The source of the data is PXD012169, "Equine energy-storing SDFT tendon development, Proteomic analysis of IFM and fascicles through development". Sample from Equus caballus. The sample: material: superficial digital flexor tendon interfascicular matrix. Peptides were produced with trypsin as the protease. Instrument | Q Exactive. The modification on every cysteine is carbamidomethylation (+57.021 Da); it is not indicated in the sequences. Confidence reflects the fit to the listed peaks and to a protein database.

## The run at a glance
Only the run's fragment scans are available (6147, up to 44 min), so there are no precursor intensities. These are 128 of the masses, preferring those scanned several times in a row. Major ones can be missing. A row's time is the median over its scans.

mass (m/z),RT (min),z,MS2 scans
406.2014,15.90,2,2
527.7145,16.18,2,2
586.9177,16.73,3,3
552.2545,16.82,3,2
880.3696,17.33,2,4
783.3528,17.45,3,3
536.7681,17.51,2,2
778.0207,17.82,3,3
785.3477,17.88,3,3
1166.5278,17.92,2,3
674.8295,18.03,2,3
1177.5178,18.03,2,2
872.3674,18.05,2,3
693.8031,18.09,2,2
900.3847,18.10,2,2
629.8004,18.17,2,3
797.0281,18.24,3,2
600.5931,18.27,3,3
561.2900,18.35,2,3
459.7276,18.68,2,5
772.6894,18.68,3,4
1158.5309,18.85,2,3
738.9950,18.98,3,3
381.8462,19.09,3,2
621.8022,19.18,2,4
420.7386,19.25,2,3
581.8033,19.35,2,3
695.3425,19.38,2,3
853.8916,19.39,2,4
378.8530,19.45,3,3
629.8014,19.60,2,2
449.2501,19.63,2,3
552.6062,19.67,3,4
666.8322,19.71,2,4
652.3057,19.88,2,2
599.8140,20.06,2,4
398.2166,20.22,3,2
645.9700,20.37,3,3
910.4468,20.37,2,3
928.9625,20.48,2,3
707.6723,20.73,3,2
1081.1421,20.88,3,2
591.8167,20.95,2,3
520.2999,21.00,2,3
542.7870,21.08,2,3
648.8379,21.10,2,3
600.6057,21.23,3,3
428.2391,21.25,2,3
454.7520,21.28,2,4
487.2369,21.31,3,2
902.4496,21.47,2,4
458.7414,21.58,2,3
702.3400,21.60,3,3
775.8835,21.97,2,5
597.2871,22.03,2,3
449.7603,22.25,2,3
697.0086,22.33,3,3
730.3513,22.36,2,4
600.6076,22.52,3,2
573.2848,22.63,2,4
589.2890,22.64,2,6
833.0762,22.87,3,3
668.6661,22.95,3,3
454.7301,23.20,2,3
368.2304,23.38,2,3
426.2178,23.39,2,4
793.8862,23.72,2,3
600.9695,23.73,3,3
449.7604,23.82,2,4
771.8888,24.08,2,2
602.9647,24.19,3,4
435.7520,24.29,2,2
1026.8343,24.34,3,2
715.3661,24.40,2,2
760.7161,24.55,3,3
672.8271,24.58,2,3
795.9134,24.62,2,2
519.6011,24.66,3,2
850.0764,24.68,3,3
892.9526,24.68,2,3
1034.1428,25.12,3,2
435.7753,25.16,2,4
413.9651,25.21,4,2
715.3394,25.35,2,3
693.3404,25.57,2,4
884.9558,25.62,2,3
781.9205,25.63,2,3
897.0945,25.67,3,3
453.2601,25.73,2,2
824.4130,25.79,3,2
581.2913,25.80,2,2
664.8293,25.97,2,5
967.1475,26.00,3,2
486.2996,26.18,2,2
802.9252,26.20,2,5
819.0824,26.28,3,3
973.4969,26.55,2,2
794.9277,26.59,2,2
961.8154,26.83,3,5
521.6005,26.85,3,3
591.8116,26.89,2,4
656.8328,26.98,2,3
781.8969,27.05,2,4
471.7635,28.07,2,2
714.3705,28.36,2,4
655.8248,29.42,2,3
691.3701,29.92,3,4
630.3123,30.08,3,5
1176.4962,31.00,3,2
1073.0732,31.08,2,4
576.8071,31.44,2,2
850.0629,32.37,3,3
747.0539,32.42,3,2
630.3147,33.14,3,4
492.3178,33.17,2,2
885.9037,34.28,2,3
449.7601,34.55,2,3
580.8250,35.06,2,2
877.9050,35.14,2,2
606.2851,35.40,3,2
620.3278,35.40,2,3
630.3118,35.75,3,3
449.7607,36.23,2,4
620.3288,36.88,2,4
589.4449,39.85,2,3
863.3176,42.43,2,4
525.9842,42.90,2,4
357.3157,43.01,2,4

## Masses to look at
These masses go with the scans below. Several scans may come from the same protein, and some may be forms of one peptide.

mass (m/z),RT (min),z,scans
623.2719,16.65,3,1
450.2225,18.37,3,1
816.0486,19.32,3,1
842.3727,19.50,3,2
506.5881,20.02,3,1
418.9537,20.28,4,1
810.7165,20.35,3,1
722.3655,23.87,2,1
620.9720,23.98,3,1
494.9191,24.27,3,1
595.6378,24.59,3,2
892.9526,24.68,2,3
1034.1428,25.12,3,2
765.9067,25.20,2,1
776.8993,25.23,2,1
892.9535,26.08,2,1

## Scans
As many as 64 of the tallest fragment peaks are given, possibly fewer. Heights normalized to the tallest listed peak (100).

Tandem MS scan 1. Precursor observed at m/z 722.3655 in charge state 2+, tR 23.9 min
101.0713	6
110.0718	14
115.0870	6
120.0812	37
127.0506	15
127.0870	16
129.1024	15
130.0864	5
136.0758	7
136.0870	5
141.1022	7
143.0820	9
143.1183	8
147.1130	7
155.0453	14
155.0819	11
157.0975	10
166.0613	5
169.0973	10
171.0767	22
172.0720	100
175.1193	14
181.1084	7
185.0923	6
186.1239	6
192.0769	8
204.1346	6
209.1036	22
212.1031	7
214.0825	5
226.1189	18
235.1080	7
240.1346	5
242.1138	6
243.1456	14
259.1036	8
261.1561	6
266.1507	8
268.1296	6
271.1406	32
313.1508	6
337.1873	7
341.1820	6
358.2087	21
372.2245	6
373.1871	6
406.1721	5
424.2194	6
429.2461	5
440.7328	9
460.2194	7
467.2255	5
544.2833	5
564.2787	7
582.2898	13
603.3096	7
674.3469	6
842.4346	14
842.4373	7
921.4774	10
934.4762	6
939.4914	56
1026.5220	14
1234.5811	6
Assignments:
115.0870: internal AA-CO
120.0812: imm(F)
129.1024: y1-H2O
130.0864: y1-NH3
141.1022: internal PA-CO
143.0820: internal AA
147.1130: y1
155.0453: b2-NH3
157.0975: internal SP-CO
169.0973: internal PA
172.0720: b2
185.0923: internal SP
212.1031: internal PN
235.1080: internal FS
240.1346: internal PAA
243.1456: a3
261.1561: y2
266.1507: internal PPA
271.1406: b3
313.1508: internal TPN
337.1873: internal PPAA
341.1820: y3-NH3
358.2087: y3
424.2194: internal PPAAS
603.3096: y6
674.3469: y7
842.4373: y9
921.4774: y10-H2O
939.4914: y10
1026.5220: y11
Matches: {"GNVFSPPAASGTPNK": "99%"}
From: Caldesmon 1 (CALD1, A0A3Q2HWP2)

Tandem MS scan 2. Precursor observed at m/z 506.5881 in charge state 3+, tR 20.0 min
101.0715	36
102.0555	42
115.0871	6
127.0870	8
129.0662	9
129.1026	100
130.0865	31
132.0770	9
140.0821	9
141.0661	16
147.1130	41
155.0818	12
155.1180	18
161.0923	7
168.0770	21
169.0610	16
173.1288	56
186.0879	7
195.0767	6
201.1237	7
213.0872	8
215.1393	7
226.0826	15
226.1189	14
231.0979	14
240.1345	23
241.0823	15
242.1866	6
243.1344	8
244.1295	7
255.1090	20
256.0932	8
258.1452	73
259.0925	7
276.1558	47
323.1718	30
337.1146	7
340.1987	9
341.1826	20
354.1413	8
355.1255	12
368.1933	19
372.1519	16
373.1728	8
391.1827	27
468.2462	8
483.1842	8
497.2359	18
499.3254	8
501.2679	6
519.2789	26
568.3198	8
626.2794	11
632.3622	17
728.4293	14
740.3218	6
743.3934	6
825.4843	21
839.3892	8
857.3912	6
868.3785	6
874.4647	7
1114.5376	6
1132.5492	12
Assignments:
101.0715: a1
102.0555: imm(E)
129.1026: y1-H2O
130.0865: y1-NH3
147.1130: y1
168.0770: b2-H2O
169.0610: b2-NH3
173.1288: internal SI-CO
186.0879: b2
201.1237: internal SI
215.1393: internal IE-CO
231.0979: internal EE-CO
241.0823: internal EE-H2O
242.1866: internal IK
243.1344: internal IE
244.1295: internal KD
255.1090: b3-H2O
256.0932: b3-NH3
258.1452: y2-H2O
259.0925: internal EE
276.1558: y2
354.1413: internal ENQ-H2O
368.1933: b4-H2O
372.1519: internal ENQ
373.1728: y3-H2O
391.1827: y3
497.2359: b5-H2O
501.2679: y4-H2O
519.2789: y4
626.2794: b6-H2O
632.3622: y5
740.3218: b7-H2O
743.3934: y6-NH3
868.3785: b8-H2O
874.4647: y7
1114.5376: y9-H2O
1132.5492: y9
Matches: {"QGSIEENQIKDEK": "99%"}
From: Caldesmon 1 (CALD1, A0A3Q2HWP2)

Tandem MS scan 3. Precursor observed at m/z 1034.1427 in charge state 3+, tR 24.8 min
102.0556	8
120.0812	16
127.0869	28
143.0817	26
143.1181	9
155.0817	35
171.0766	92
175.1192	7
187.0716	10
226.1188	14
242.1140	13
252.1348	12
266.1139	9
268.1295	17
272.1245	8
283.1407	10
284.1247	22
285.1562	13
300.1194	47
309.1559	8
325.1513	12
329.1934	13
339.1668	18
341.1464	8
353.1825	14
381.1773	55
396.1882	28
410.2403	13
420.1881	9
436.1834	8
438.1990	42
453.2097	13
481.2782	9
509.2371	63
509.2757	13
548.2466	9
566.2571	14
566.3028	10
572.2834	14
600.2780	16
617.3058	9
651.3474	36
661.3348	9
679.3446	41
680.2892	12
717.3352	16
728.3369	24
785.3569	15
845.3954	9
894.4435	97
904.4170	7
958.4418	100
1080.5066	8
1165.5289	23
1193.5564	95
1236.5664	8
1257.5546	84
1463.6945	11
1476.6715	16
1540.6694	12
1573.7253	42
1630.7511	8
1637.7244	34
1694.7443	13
Assignments:
102.0556: imm(E)
120.0812: imm(F)
143.1181: a2
175.1192: y1
242.1140: internal P[Oxidation]GA
252.1348: internal GPP
266.1139: internal PGE-H2O
268.1295: internal P[Oxidation]GP
283.1407: internal GPQ
284.1247: internal PGE
300.1194: internal GEP[Oxidation]
309.1559: internal GPPG
325.1513: internal GPP[Oxidation]G
329.1934: y3
339.1668: internal PP[Oxidation]GA
381.1773: internal P[Oxidation]GPP[Oxidation]
396.1882: internal P[Oxidation]GPQ
438.1990: internal P[Oxidation]GPP[Oxidation]G
453.2097: internal P[Oxidation]GPQG
509.2371: internal P[Oxidation]GPP[Oxidation]GA
566.3028: y6-CH4SO
600.2780: internal P[Oxidation]GPQGF
651.3474: a8
661.3348: b8-H2O
679.3446: b8
717.3352: y7
845.3954: y9
894.4435: y10-CH4SO
958.4418: y10
1080.5066: y12-CH4SO
1193.5564: y13-CH4SO
1257.5546: y13
1463.6945: b16
1476.6715: y16-CH4SO
1540.6694: y16
1573.7253: y17-CH4SO
1630.7511: y18-CH4SO
1637.7244: y17
1694.7443: y18
Matches: {"GLP[Oxidation]GPP[Oxidation]GAP[Oxidation]GPQGFQGPPGEP[Oxidation]GEP[Oxidation]GASGPM[Oxidation]GPR": "20%", "GLP[Oxidation]GPP[Oxidation]GAP[Oxidation]GPQGFQGPPGEP[Oxidation]GEP[Oxidation]GASGP[Oxidation]MGPR": "15%"}
Localization is not certain.
From: Collagen type I alpha 1 chain (COL1A1, A0A9L0RB71), if the peptide is right

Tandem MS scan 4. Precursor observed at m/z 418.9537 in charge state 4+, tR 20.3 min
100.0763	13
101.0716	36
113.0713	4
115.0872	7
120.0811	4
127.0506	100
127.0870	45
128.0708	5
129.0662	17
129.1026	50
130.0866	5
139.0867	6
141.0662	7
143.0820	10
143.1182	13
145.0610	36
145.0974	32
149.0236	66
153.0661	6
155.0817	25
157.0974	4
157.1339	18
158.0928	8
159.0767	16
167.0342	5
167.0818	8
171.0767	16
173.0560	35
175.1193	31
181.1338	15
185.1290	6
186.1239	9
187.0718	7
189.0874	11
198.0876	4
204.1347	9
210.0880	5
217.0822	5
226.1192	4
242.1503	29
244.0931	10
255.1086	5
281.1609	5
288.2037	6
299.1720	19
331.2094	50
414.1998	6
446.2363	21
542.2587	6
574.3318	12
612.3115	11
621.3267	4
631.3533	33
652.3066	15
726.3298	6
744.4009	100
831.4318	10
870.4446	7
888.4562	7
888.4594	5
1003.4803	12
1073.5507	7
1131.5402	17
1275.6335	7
Assignments:
145.0610: a2
158.0928: y1-NH3
173.0560: b2
175.1193: y1
244.0931: b3
299.1720: internal GP[Oxidation]K
331.2094: y3
414.1998: internal P[Oxidation]GKD
446.2363: y4
542.2587: b6
574.3318: y5
631.3533: y6
652.3066: b8-H2O
744.4009: y7
831.4318: y8
870.4446: y9-H2O
888.4562: y9
1003.4803: y10
1131.5402: y12
Matches: {"GDAGP[Oxidation]KGADGSP[Oxidation]GKDGVR": "70%"}
From: Collagen type I alpha 1 chain (COL1A1, A0A9L0RB71), if the peptide is right

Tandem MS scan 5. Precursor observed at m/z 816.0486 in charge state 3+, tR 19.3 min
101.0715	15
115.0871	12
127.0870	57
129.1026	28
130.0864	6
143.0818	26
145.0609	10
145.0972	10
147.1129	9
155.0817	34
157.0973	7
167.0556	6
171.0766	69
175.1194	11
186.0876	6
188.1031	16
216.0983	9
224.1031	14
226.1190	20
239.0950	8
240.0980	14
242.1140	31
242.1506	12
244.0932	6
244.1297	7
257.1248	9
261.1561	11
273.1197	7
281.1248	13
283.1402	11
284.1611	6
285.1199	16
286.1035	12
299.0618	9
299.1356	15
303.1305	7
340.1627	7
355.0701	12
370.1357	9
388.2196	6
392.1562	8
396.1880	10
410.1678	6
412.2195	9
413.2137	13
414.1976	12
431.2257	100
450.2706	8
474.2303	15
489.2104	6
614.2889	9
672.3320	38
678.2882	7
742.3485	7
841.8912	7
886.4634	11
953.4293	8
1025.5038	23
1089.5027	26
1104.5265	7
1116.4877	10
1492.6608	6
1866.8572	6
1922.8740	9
Assignments:
101.0715: imm(Q)
127.0870: a2
129.1026: y1-H2O
130.0864: y1-NH3
143.0818: internal P[Oxidation]G-CO
145.0609: internal SG
147.1129: y1
155.0817: b2
171.0766: internal P[Oxidation]G
186.0876: internal QG
224.1031: b3-H2O
226.1190: internal PQ
242.1140: b3
242.1506: internal P[Oxidation]K
244.1297: y2-NH3
261.1561: y2
281.1248: b4-H2O
283.1402: internal GPQ
285.1199: internal P[Oxidation]GN
299.1356: b4
340.1627: internal GPQG
396.1880: b5
412.2195: internal P[Oxidation]GP[Oxidation]K
413.2137: y4-H2O
414.1976: y4-NH3
431.2257: y4
614.2889: y13-NH3++
672.3320: y7
742.3485: b17-H2O++
953.4293: y21-NH3++
1089.5027: b13
1116.4877: y12
1922.8740: y21
Matches: {"GPSGPQGPSGPP[Oxidation]GP[Oxidation]KGNSGEP[Oxidation]GAP[Oxidation]GNK": "15%", "GPSGPQGPSGP[Oxidation]P[Oxidation]GPKGNSGEP[Oxidation]GAP[Oxidation]GNK": "10%", "GPSGPQGP[Oxidation]SGPP[Oxidation]GPKGNSGEP[Oxidation]GAP[Oxidation]GNK": "10%"}
Localization is not certain.
From: Collagen type I alpha 1 chain (COL1A1, A0A9L0RB71), if the peptide is right

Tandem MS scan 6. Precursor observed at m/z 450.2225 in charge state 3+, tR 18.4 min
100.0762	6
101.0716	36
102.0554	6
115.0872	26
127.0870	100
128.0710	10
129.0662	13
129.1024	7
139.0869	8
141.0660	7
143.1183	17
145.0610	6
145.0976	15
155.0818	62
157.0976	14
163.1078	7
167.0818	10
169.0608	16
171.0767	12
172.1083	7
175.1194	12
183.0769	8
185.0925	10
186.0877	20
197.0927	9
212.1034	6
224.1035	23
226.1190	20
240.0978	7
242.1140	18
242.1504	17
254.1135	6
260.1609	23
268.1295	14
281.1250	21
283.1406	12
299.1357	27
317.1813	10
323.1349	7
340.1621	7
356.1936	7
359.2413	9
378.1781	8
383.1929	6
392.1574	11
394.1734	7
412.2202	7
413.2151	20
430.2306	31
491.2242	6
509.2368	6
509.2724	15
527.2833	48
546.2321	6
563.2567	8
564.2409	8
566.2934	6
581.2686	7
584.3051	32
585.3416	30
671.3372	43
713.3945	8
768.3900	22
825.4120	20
Assignments:
101.0716: imm(Q)
127.0870: a2
129.1024: y1-H2O
145.0610: internal SG
155.0818: b2
157.0976: internal PS-CO
167.0818: internal PS-H2O
171.0767: internal P[Oxidation]G
185.0925: internal PS
186.0877: internal QG
224.1035: b3-H2O
226.1190: internal PQ
242.1140: b3
242.1504: y2-H2O
260.1609: y2
268.1295: internal GPP[Oxidation]
281.1250: b4-H2O
283.1406: internal GPQ
299.1357: b4
317.1813: y3
340.1621: internal GPQG
378.1781: b5-H2O
412.2202: y4-H2O
430.2306: y4
509.2368: internal PSGPP[Oxidation]G
527.2833: y5
563.2567: b7-H2O
564.2409: b7-NH3
581.2686: b7
584.3051: y6
671.3372: y7
768.3900: y8
825.4120: y9
Matches: {"GPSGPQGPSGPP[Oxidation]GP[Oxidation]K": "75%"}
From: Collagen type I alpha 1 chain (COL1A1, A0A9L0RB71), if the peptide is right

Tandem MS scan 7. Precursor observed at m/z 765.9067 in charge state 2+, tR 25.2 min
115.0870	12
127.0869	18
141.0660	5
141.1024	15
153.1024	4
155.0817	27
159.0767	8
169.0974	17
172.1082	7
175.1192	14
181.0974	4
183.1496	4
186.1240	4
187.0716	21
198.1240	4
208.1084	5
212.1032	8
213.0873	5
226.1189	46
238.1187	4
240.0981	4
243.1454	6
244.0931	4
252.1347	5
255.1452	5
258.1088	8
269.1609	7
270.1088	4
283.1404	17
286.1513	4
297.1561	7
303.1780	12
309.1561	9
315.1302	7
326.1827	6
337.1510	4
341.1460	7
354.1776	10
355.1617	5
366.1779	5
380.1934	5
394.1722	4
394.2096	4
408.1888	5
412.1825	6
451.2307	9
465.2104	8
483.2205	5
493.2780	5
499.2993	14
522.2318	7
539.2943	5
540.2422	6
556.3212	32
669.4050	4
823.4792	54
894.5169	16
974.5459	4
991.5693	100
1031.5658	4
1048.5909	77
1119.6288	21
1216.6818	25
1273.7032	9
Assignments:
127.0869: internal GP-CO
141.1024: internal PA-CO
155.0817: internal GP
159.0767: a2
169.0974: internal PA
175.1192: y1
187.0716: b2
226.1189: internal AGP
240.0981: b3-H2O
258.1088: b3
283.1404: internal GPAG
286.1513: y3-NH3
297.1561: internal AGPA
303.1780: y3
315.1302: b4
355.1617: internal EAGP
394.1722: b5-H2O
394.2096: internal PAGPA
412.1825: b5
451.2307: internal PAGPAG
465.2104: b6-H2O
483.2205: b6
493.2780: internal PAGPIG
499.2993: y5
522.2318: b7-H2O
539.2943: y6-NH3
540.2422: b7
556.3212: y6
669.4050: y7
823.4792: y9
894.5169: y10
974.5459: y11-NH3
991.5693: y11
1031.5658: y12-NH3
1048.5909: y12
1119.6288: y13
1216.6818: y14
1273.7032: y15
Matches: {"GEAGPAGPAGPIGPVGAR": "99%"}
From: Collagen type I alpha 1 chain (COL1A1, A0A9L0RB71)

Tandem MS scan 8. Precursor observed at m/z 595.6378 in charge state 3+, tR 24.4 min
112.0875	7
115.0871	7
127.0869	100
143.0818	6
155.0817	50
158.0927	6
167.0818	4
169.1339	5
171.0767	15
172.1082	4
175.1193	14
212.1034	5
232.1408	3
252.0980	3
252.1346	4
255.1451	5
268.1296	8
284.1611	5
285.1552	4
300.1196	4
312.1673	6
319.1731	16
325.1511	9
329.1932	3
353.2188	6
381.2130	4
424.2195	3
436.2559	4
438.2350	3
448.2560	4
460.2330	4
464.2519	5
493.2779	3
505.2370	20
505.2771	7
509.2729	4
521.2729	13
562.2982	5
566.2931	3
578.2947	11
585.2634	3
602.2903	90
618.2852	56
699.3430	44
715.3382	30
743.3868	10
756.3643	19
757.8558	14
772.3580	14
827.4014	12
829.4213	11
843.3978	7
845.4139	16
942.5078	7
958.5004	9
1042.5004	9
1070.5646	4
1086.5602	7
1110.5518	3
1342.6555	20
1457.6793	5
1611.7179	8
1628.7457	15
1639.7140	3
Assignments:
112.0875: imm(R-NH3)
127.0869: a2
143.0818: internal P[Oxidation]G-CO
155.0817: b2
158.0927: y1-NH3
171.0767: internal P[Oxidation]G
175.1193: y1
232.1408: y2
252.1346: internal GPP
268.1296: b3
284.1611: internal P[Oxidation]GL
319.1731: y3
325.1511: b4
381.2130: internal PP[Oxidation]GL
424.2195: internal P[Oxidation]GPVG
464.2519: internal PP[Oxidation]GPV
493.2779: a6
505.2370: y5
509.2729: internal PP[Oxidation]GLAG
521.2729: b6
578.2947: b7
585.2634: y6-NH3
602.2903: y6
699.3430: y7
756.3643: y8
827.4014: y9
845.4139: b10
958.5004: b11
1086.5602: b13
1110.5518: y12
Matches: {"GPP[Oxidation]GPVGPP[Oxidation]GLAGPPGESGR": "60%", "GP[Oxidation]PGPVGPP[Oxidation]GLAGPPGESGR": "5%"}
Localization is not certain.
From: Collagen type I alpha 1 chain (COL1A1, A0A9L0RB71), if the peptide is right

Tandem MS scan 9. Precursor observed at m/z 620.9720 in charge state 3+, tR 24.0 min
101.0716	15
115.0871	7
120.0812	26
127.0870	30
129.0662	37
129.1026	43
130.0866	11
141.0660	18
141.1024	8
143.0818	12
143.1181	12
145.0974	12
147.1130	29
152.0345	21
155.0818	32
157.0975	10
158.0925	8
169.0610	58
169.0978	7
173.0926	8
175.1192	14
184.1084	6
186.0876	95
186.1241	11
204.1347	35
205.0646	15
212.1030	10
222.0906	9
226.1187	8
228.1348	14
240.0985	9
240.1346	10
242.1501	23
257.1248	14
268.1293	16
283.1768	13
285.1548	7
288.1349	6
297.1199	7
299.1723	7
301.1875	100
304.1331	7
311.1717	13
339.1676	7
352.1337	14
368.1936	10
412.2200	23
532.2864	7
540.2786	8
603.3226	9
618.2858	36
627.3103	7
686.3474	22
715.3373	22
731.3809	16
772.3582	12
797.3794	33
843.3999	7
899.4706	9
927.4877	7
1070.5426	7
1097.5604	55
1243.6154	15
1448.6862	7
Assignments:
101.0716: imm(Q)
115.0871: internal AA-CO
120.0812: imm(F)
127.0870: internal PG-CO
129.0662: internal AG
129.1026: y1-H2O
130.0866: y1-NH3
143.0818: internal AA
147.1130: y1
155.0818: internal PG
157.0975: internal GV
158.0925: a2
169.0610: b2-NH3
186.0876: b2
186.1241: y2-H2O
204.1347: y2
205.0646: internal M[Oxidation]G
228.1348: internal AGV
240.0985: b3-NH3
242.1501: internal P[Oxidation]K
257.1248: b3
283.1768: y3-H2O
297.1199: b4-NH3
299.1723: internal GP[Oxidation]K
301.1875: y3
304.1331: internal GVM[Oxidation]
352.1337: internal M[Oxidation]GF
412.2200: y4-H2O
540.2786: y6-H2O
686.3474: y8
927.4877: y10
1097.5604: y12
1448.6862: y15
Matches: {"GQAGVM[Oxidation]GFP[Oxidation]GP[Oxidation]KGAAGEPGK": "40%"}
From: Collagen type I alpha 1 chain (COL1A1, A0A9L0RB71), if the peptide is right

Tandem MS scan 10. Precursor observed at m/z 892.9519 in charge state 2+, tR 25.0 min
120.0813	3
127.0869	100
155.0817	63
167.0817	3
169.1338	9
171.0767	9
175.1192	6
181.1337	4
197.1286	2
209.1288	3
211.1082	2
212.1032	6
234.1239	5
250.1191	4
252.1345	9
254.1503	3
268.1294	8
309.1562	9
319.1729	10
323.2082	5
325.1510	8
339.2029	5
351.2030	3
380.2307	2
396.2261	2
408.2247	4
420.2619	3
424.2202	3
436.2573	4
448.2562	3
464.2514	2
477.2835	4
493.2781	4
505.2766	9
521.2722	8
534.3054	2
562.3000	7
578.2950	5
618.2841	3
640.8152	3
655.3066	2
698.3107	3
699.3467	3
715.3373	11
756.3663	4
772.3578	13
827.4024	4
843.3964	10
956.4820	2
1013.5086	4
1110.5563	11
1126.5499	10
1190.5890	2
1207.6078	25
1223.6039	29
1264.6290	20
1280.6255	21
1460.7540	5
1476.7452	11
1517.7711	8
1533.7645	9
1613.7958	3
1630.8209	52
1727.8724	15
Assignments:
127.0869: a2
155.0817: b2
169.1338: internal PV-CO
171.0767: internal P[Oxidation]G
175.1192: y1
197.1286: internal PV
211.1082: internal PP[Oxidation]
234.1239: b3-H2O
252.1345: b3
254.1503: internal GPV
268.1294: internal GPP[Oxidation]
309.1562: b4
319.1729: y3
325.1510: internal GPP[Oxidation]G
339.2029: internal LAGP
351.2030: internal PGPV
408.2247: internal PGPVG
448.2562: internal PPGPV
464.2514: internal PVGPP[Oxidation]
477.2835: a6
505.2766: b6
521.2722: internal PVGPP[Oxidation]G
534.3054: a7
562.3000: b7
618.2841: y6
640.8152: y14++
698.3107: y7-NH3
715.3373: y7
772.3578: y8
843.3964: y9
956.4820: y10
1013.5086: y11
1126.5499: y12
1223.6039: y13
1280.6255: y14
1476.7452: y16
1533.7645: y17
1613.7958: y18-NH3
1630.8209: y18
1727.8724: y19
Matches: {"GPPGPVGPP[Oxidation]GLAGPP[Oxidation]GESGR": "45%", "GPP[Oxidation]GPVGPPGLAGPP[Oxidation]GESGR": "25%"}
Localization is not certain.
From: Collagen type I alpha 1 chain (COL1A1, A0A9L0RB71), if the peptide is right

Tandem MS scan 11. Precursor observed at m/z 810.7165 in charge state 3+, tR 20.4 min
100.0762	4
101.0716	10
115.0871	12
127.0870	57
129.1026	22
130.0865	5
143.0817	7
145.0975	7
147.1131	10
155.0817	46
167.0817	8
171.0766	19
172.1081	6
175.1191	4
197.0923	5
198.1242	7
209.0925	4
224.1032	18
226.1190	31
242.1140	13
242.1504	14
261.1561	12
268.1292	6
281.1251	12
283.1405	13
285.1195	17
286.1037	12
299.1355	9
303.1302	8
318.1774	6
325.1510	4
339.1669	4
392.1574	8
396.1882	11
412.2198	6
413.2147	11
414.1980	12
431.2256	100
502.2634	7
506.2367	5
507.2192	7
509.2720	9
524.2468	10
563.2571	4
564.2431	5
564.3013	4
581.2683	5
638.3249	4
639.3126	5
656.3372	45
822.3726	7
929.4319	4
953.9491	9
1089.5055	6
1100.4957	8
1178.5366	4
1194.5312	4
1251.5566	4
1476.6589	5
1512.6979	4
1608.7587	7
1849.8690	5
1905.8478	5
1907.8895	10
Assignments:
101.0716: imm(Q)
127.0870: a2
129.1026: y1-H2O
130.0865: y1-NH3
143.0817: internal P[Oxidation]G-CO
147.1131: y1
155.0817: b2
171.0766: internal P[Oxidation]G
198.1242: internal PQ-CO
224.1032: b3-H2O
226.1190: internal PQ
242.1140: b3
242.1504: internal P[Oxidation]K
261.1561: y2
268.1292: internal GPP[Oxidation]
281.1251: b4-H2O
283.1405: internal GPQ
285.1195: internal P[Oxidation]GN
299.1355: b4
318.1774: y3
325.1510: internal GPP[Oxidation]G
339.1669: internal PSGP
396.1882: b5
412.2198: internal P[Oxidation]GP[Oxidation]K
413.2147: y4-H2O
414.1980: y4-NH3
431.2256: y4
502.2634: y5
506.2367: b6-H2O
507.2192: b6-NH3
509.2720: internal PP[Oxidation]GP[Oxidation]K
524.2468: b6
563.2571: b7-H2O
564.2431: b7-NH3
581.2683: b7
639.3126: y7-NH3
656.3372: y7
822.3726: b10
929.4319: y10
953.9491: y21++
1089.5055: b13
1100.4957: y12
1178.5366: y26-NH3++
1608.7587: y17
1849.8690: y20
Matches: {"GPSGPQGPSGPP[Oxidation]GP[Oxidation]KGNSGEPGAP[Oxidation]GNK": "45%", "GPSGPQGPSGP[Oxidation]P[Oxidation]GPKGNSGEPGAP[Oxidation]GNK": "25%"}
Localization is not certain.
From: Collagen type I alpha 1 chain (COL1A1, A0A9L0RB71), if the peptide is right

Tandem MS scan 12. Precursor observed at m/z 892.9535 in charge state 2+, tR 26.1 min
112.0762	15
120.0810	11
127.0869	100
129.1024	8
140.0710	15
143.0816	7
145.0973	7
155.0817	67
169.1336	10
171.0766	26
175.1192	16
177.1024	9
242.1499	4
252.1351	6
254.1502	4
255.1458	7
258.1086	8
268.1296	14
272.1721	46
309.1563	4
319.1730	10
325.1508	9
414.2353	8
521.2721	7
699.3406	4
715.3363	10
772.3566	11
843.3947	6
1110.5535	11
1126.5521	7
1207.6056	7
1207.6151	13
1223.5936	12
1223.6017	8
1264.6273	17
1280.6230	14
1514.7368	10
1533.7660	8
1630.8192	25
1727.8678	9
Assignments:
127.0869: a2
143.0816: internal P[Oxidation]G-CO
155.0817: b2
171.0766: internal P[Oxidation]G
175.1192: y1
242.1499: internal GLA
252.1351: internal GPP
254.1502: internal GPV
268.1296: b3
309.1563: internal GPPG
319.1730: y3
325.1508: b4
521.2721: b6
715.3363: y7
772.3566: y8
843.3947: y9
1110.5535: y12
1207.6056: y13
1264.6273: y14
1630.8192: y18
1727.8678: y19
Matches: {"GPP[Oxidation]GPVGPPGLAGPP[Oxidation]GESGR": "35%", "GPPGP[Oxidation]VGPPGLAGPP[Oxidation]GESGR": "15%", "GPPGPVGPP[Oxidation]GLAGPP[Oxidation]GESGR": "15%"}
Localization is not certain.
From: Collagen type I alpha 1 chain (COL1A1, A0A9L0RB71), if the peptide is right

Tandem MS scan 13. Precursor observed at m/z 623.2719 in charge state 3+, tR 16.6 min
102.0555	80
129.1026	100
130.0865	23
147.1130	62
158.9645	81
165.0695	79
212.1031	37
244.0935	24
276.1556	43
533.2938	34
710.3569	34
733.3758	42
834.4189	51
Assignments:
102.0555: imm(E)
129.1026: y1-H2O
130.0865: y1-NH3
147.1130: y1
212.1031: b2-CH4SO
276.1556: y2
533.2938: y4
733.3758: y6
834.4189: y7
Matches: {"M[Oxidation]QNNTGENETAEKEEK": "90%"}
From: Caldesmon 1 (CALD1, A0A3Q2HWP2)

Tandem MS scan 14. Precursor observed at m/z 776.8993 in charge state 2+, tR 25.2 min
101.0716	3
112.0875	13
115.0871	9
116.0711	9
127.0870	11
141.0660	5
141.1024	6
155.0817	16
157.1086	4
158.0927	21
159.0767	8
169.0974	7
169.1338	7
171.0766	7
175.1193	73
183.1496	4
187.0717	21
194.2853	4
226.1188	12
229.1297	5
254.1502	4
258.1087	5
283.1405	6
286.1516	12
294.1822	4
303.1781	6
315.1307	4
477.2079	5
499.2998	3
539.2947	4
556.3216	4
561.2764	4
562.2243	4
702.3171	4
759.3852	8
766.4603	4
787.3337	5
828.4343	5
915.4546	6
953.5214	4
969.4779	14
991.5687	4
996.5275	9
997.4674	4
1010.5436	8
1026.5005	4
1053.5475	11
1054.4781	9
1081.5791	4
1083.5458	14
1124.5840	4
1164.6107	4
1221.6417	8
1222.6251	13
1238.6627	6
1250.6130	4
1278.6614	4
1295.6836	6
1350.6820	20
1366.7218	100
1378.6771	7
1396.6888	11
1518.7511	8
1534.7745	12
Assignments: -
Matches: not identified

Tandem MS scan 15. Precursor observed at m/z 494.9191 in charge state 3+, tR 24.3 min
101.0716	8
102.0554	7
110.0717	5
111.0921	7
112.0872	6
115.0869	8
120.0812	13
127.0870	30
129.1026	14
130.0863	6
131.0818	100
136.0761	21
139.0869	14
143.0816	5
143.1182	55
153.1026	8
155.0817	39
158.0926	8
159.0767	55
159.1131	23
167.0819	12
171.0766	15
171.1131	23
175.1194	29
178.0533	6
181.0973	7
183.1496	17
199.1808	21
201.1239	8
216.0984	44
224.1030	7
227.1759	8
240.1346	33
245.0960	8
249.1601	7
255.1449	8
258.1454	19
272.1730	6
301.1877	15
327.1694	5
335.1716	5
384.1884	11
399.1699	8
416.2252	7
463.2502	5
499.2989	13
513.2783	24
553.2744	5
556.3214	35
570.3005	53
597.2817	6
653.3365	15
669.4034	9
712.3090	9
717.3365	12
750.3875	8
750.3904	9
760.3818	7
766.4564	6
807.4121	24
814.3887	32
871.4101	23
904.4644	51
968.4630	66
Assignments:
112.0872: imm(R-NH3)
127.0870: internal PG-CO
131.0818: a2
143.1182: internal GI-CO
155.0817: internal PG
158.0926: y1-NH3
159.0767: b2
171.1131: internal GI
175.1194: y1
201.1239: internal IS
216.0984: b3
240.1346: internal GIS-H2O
245.0960: internal PM[Oxidation]
255.1449: y2-NH3
258.1454: internal GIS
272.1730: y2
399.1699: internal PGPM[Oxidation]
416.2252: y4
513.2783: y5
553.2744: y6-NH3
570.3005: y6
653.3365: y7-CH4SO
717.3365: y7
750.3904: y8-CH4SO
807.4121: y9-CH4SO
814.3887: y8
871.4101: y9
904.4644: y10-CH4SO
968.4630: y10
Matches: {"SAGISVPGPM[Oxidation]GPSGPR": "99%"}
From: Collagen type I alpha 1 chain (COL1A1, A0A9L0RB71)

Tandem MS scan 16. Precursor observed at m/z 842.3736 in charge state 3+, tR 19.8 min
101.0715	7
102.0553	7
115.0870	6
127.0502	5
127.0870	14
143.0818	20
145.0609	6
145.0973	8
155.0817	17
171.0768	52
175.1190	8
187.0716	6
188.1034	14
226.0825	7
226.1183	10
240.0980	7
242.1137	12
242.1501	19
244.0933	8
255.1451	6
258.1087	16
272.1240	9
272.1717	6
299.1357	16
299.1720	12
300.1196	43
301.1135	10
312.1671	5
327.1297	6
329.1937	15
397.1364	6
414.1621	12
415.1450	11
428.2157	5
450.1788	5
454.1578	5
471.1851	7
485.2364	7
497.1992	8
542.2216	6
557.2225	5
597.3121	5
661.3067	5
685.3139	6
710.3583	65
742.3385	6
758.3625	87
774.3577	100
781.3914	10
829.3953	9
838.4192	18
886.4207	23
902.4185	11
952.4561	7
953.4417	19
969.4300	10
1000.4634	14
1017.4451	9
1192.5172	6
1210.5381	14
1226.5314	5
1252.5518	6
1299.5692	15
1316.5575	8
Assignments:
101.0715: imm(Q)
102.0553: imm(E)
145.0609: a2
175.1190: y1
226.0825: b3-H2O
240.0980: internal P[Oxidation]GS-H2O
242.1137: internal AGP[Oxidation]
244.0933: b3
255.1451: y2-NH3
258.1087: internal P[Oxidation]GS
272.1717: y2
299.1357: internal P[Oxidation]GQ
299.1720: internal GP[Oxidation]K
300.1196: internal GEP[Oxidation]
301.1135: b4
312.1671: y3-NH3
329.1937: y3
414.1621: b5
428.2157: internal P[Oxidation]KGE
471.1851: internal P[Oxidation]GENG
542.2216: b7
557.2225: internal P[Oxidation]GSP[Oxidation]GE
758.3625: y7
829.3953: y8
886.4207: y9
969.4300: b11
1000.4634: y10
1226.5314: b14
1299.5692: y13
Matches: {"GDAGP[Oxidation]AGP[Oxidation]KGEP[Oxidation]GSP[Oxidation]GENGAP[Oxidation]GQMGPR": "55%", "GDAGP[Oxidation]AGP[Oxidation]KGEP[Oxidation]GSP[Oxidation]GENGAPGQM[Oxidation]GPR": "20%"}
Localization is not certain.
From: Collagen type I alpha 1 chain (COL1A1, A0A9L0RB71), if the peptide is right

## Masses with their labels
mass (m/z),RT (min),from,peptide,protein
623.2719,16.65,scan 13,M[Oxidation]QNNTGENETAEKEEK,CALD1
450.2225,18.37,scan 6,GPSGPQGPSGPP[Oxidation]GP[Oxidation]K (uncertain),"COL1A1, if the peptide is right"
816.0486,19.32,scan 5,GPSGPQGPSGPP[Oxidation]GP[Oxidation]KGNSGEP[Oxidation]GAP[Oxidation]GNK (only a guess),"COL1A1, if the peptide is right"
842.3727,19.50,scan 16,GDAGP[Oxidation]AGP[Oxidation]KGEP[Oxidation]GSP[Oxidation]GENGAP[Oxidation]GQMGPR (uncertain),"COL1A1, if the peptide is right"
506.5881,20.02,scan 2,QGSIEENQIKDEK,CALD1
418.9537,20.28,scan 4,GDAGP[Oxidation]KGADGSP[Oxidation]GKDGVR (uncertain),"COL1A1, if the peptide is right"
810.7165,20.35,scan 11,GPSGPQGPSGPP[Oxidation]GP[Oxidation]KGNSGEPGAP[Oxidation]GNK (only a guess),"COL1A1, if the peptide is right"
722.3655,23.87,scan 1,GNVFSPPAASGTPNK,CALD1
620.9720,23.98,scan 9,GQAGVM[Oxidation]GFP[Oxidation]GP[Oxidation]KGAAGEPGK (only a guess),"COL1A1, if the peptide is right"
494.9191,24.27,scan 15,SAGISVPGPM[Oxidation]GPSGPR,COL1A1
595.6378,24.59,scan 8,GPP[Oxidation]GPVGPP[Oxidation]GLAGPPGESGR (uncertain),"COL1A1, if the peptide is right"
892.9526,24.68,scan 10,GPPGPVGPP[Oxidation]GLAGPP[Oxidation]GESGR (only a guess),"COL1A1, if the peptide is right"
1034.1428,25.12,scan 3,GLP[Oxidation]GPP[Oxidation]GAP[Oxidation]GPQGFQGPPGEP[Oxidation]GEP[Oxidation]GASGPM[Oxidation]GPR (only a guess),"COL1A1, if the peptide is right"
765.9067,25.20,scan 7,GEAGPAGPAGPIGPVGAR,COL1A1
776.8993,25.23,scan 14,unknown,-
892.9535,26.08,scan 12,GPP[Oxidation]GPVGPPGLAGPP[Oxidation]GESGR (only a guess),"COL1A1, if the peptide is right"

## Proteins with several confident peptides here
- Scans 1, 2 and 13: 3 peptides of Caldesmon 1 (CALD1, A0A3Q2HWP2). These scans cover residues 137-152, 200-212 and 463-477 of its 537 residues.
- Scans 7 and 15: 2 peptides of Collagen type I alpha 1 chain (COL1A1, A0A9L0RB71). These scans cover residues 163-178 and 1058-1075 of its 1455 residues. Scans 3, 4, 5, 6, 8, 9, 10, 11, 12 and 16 may belong here too.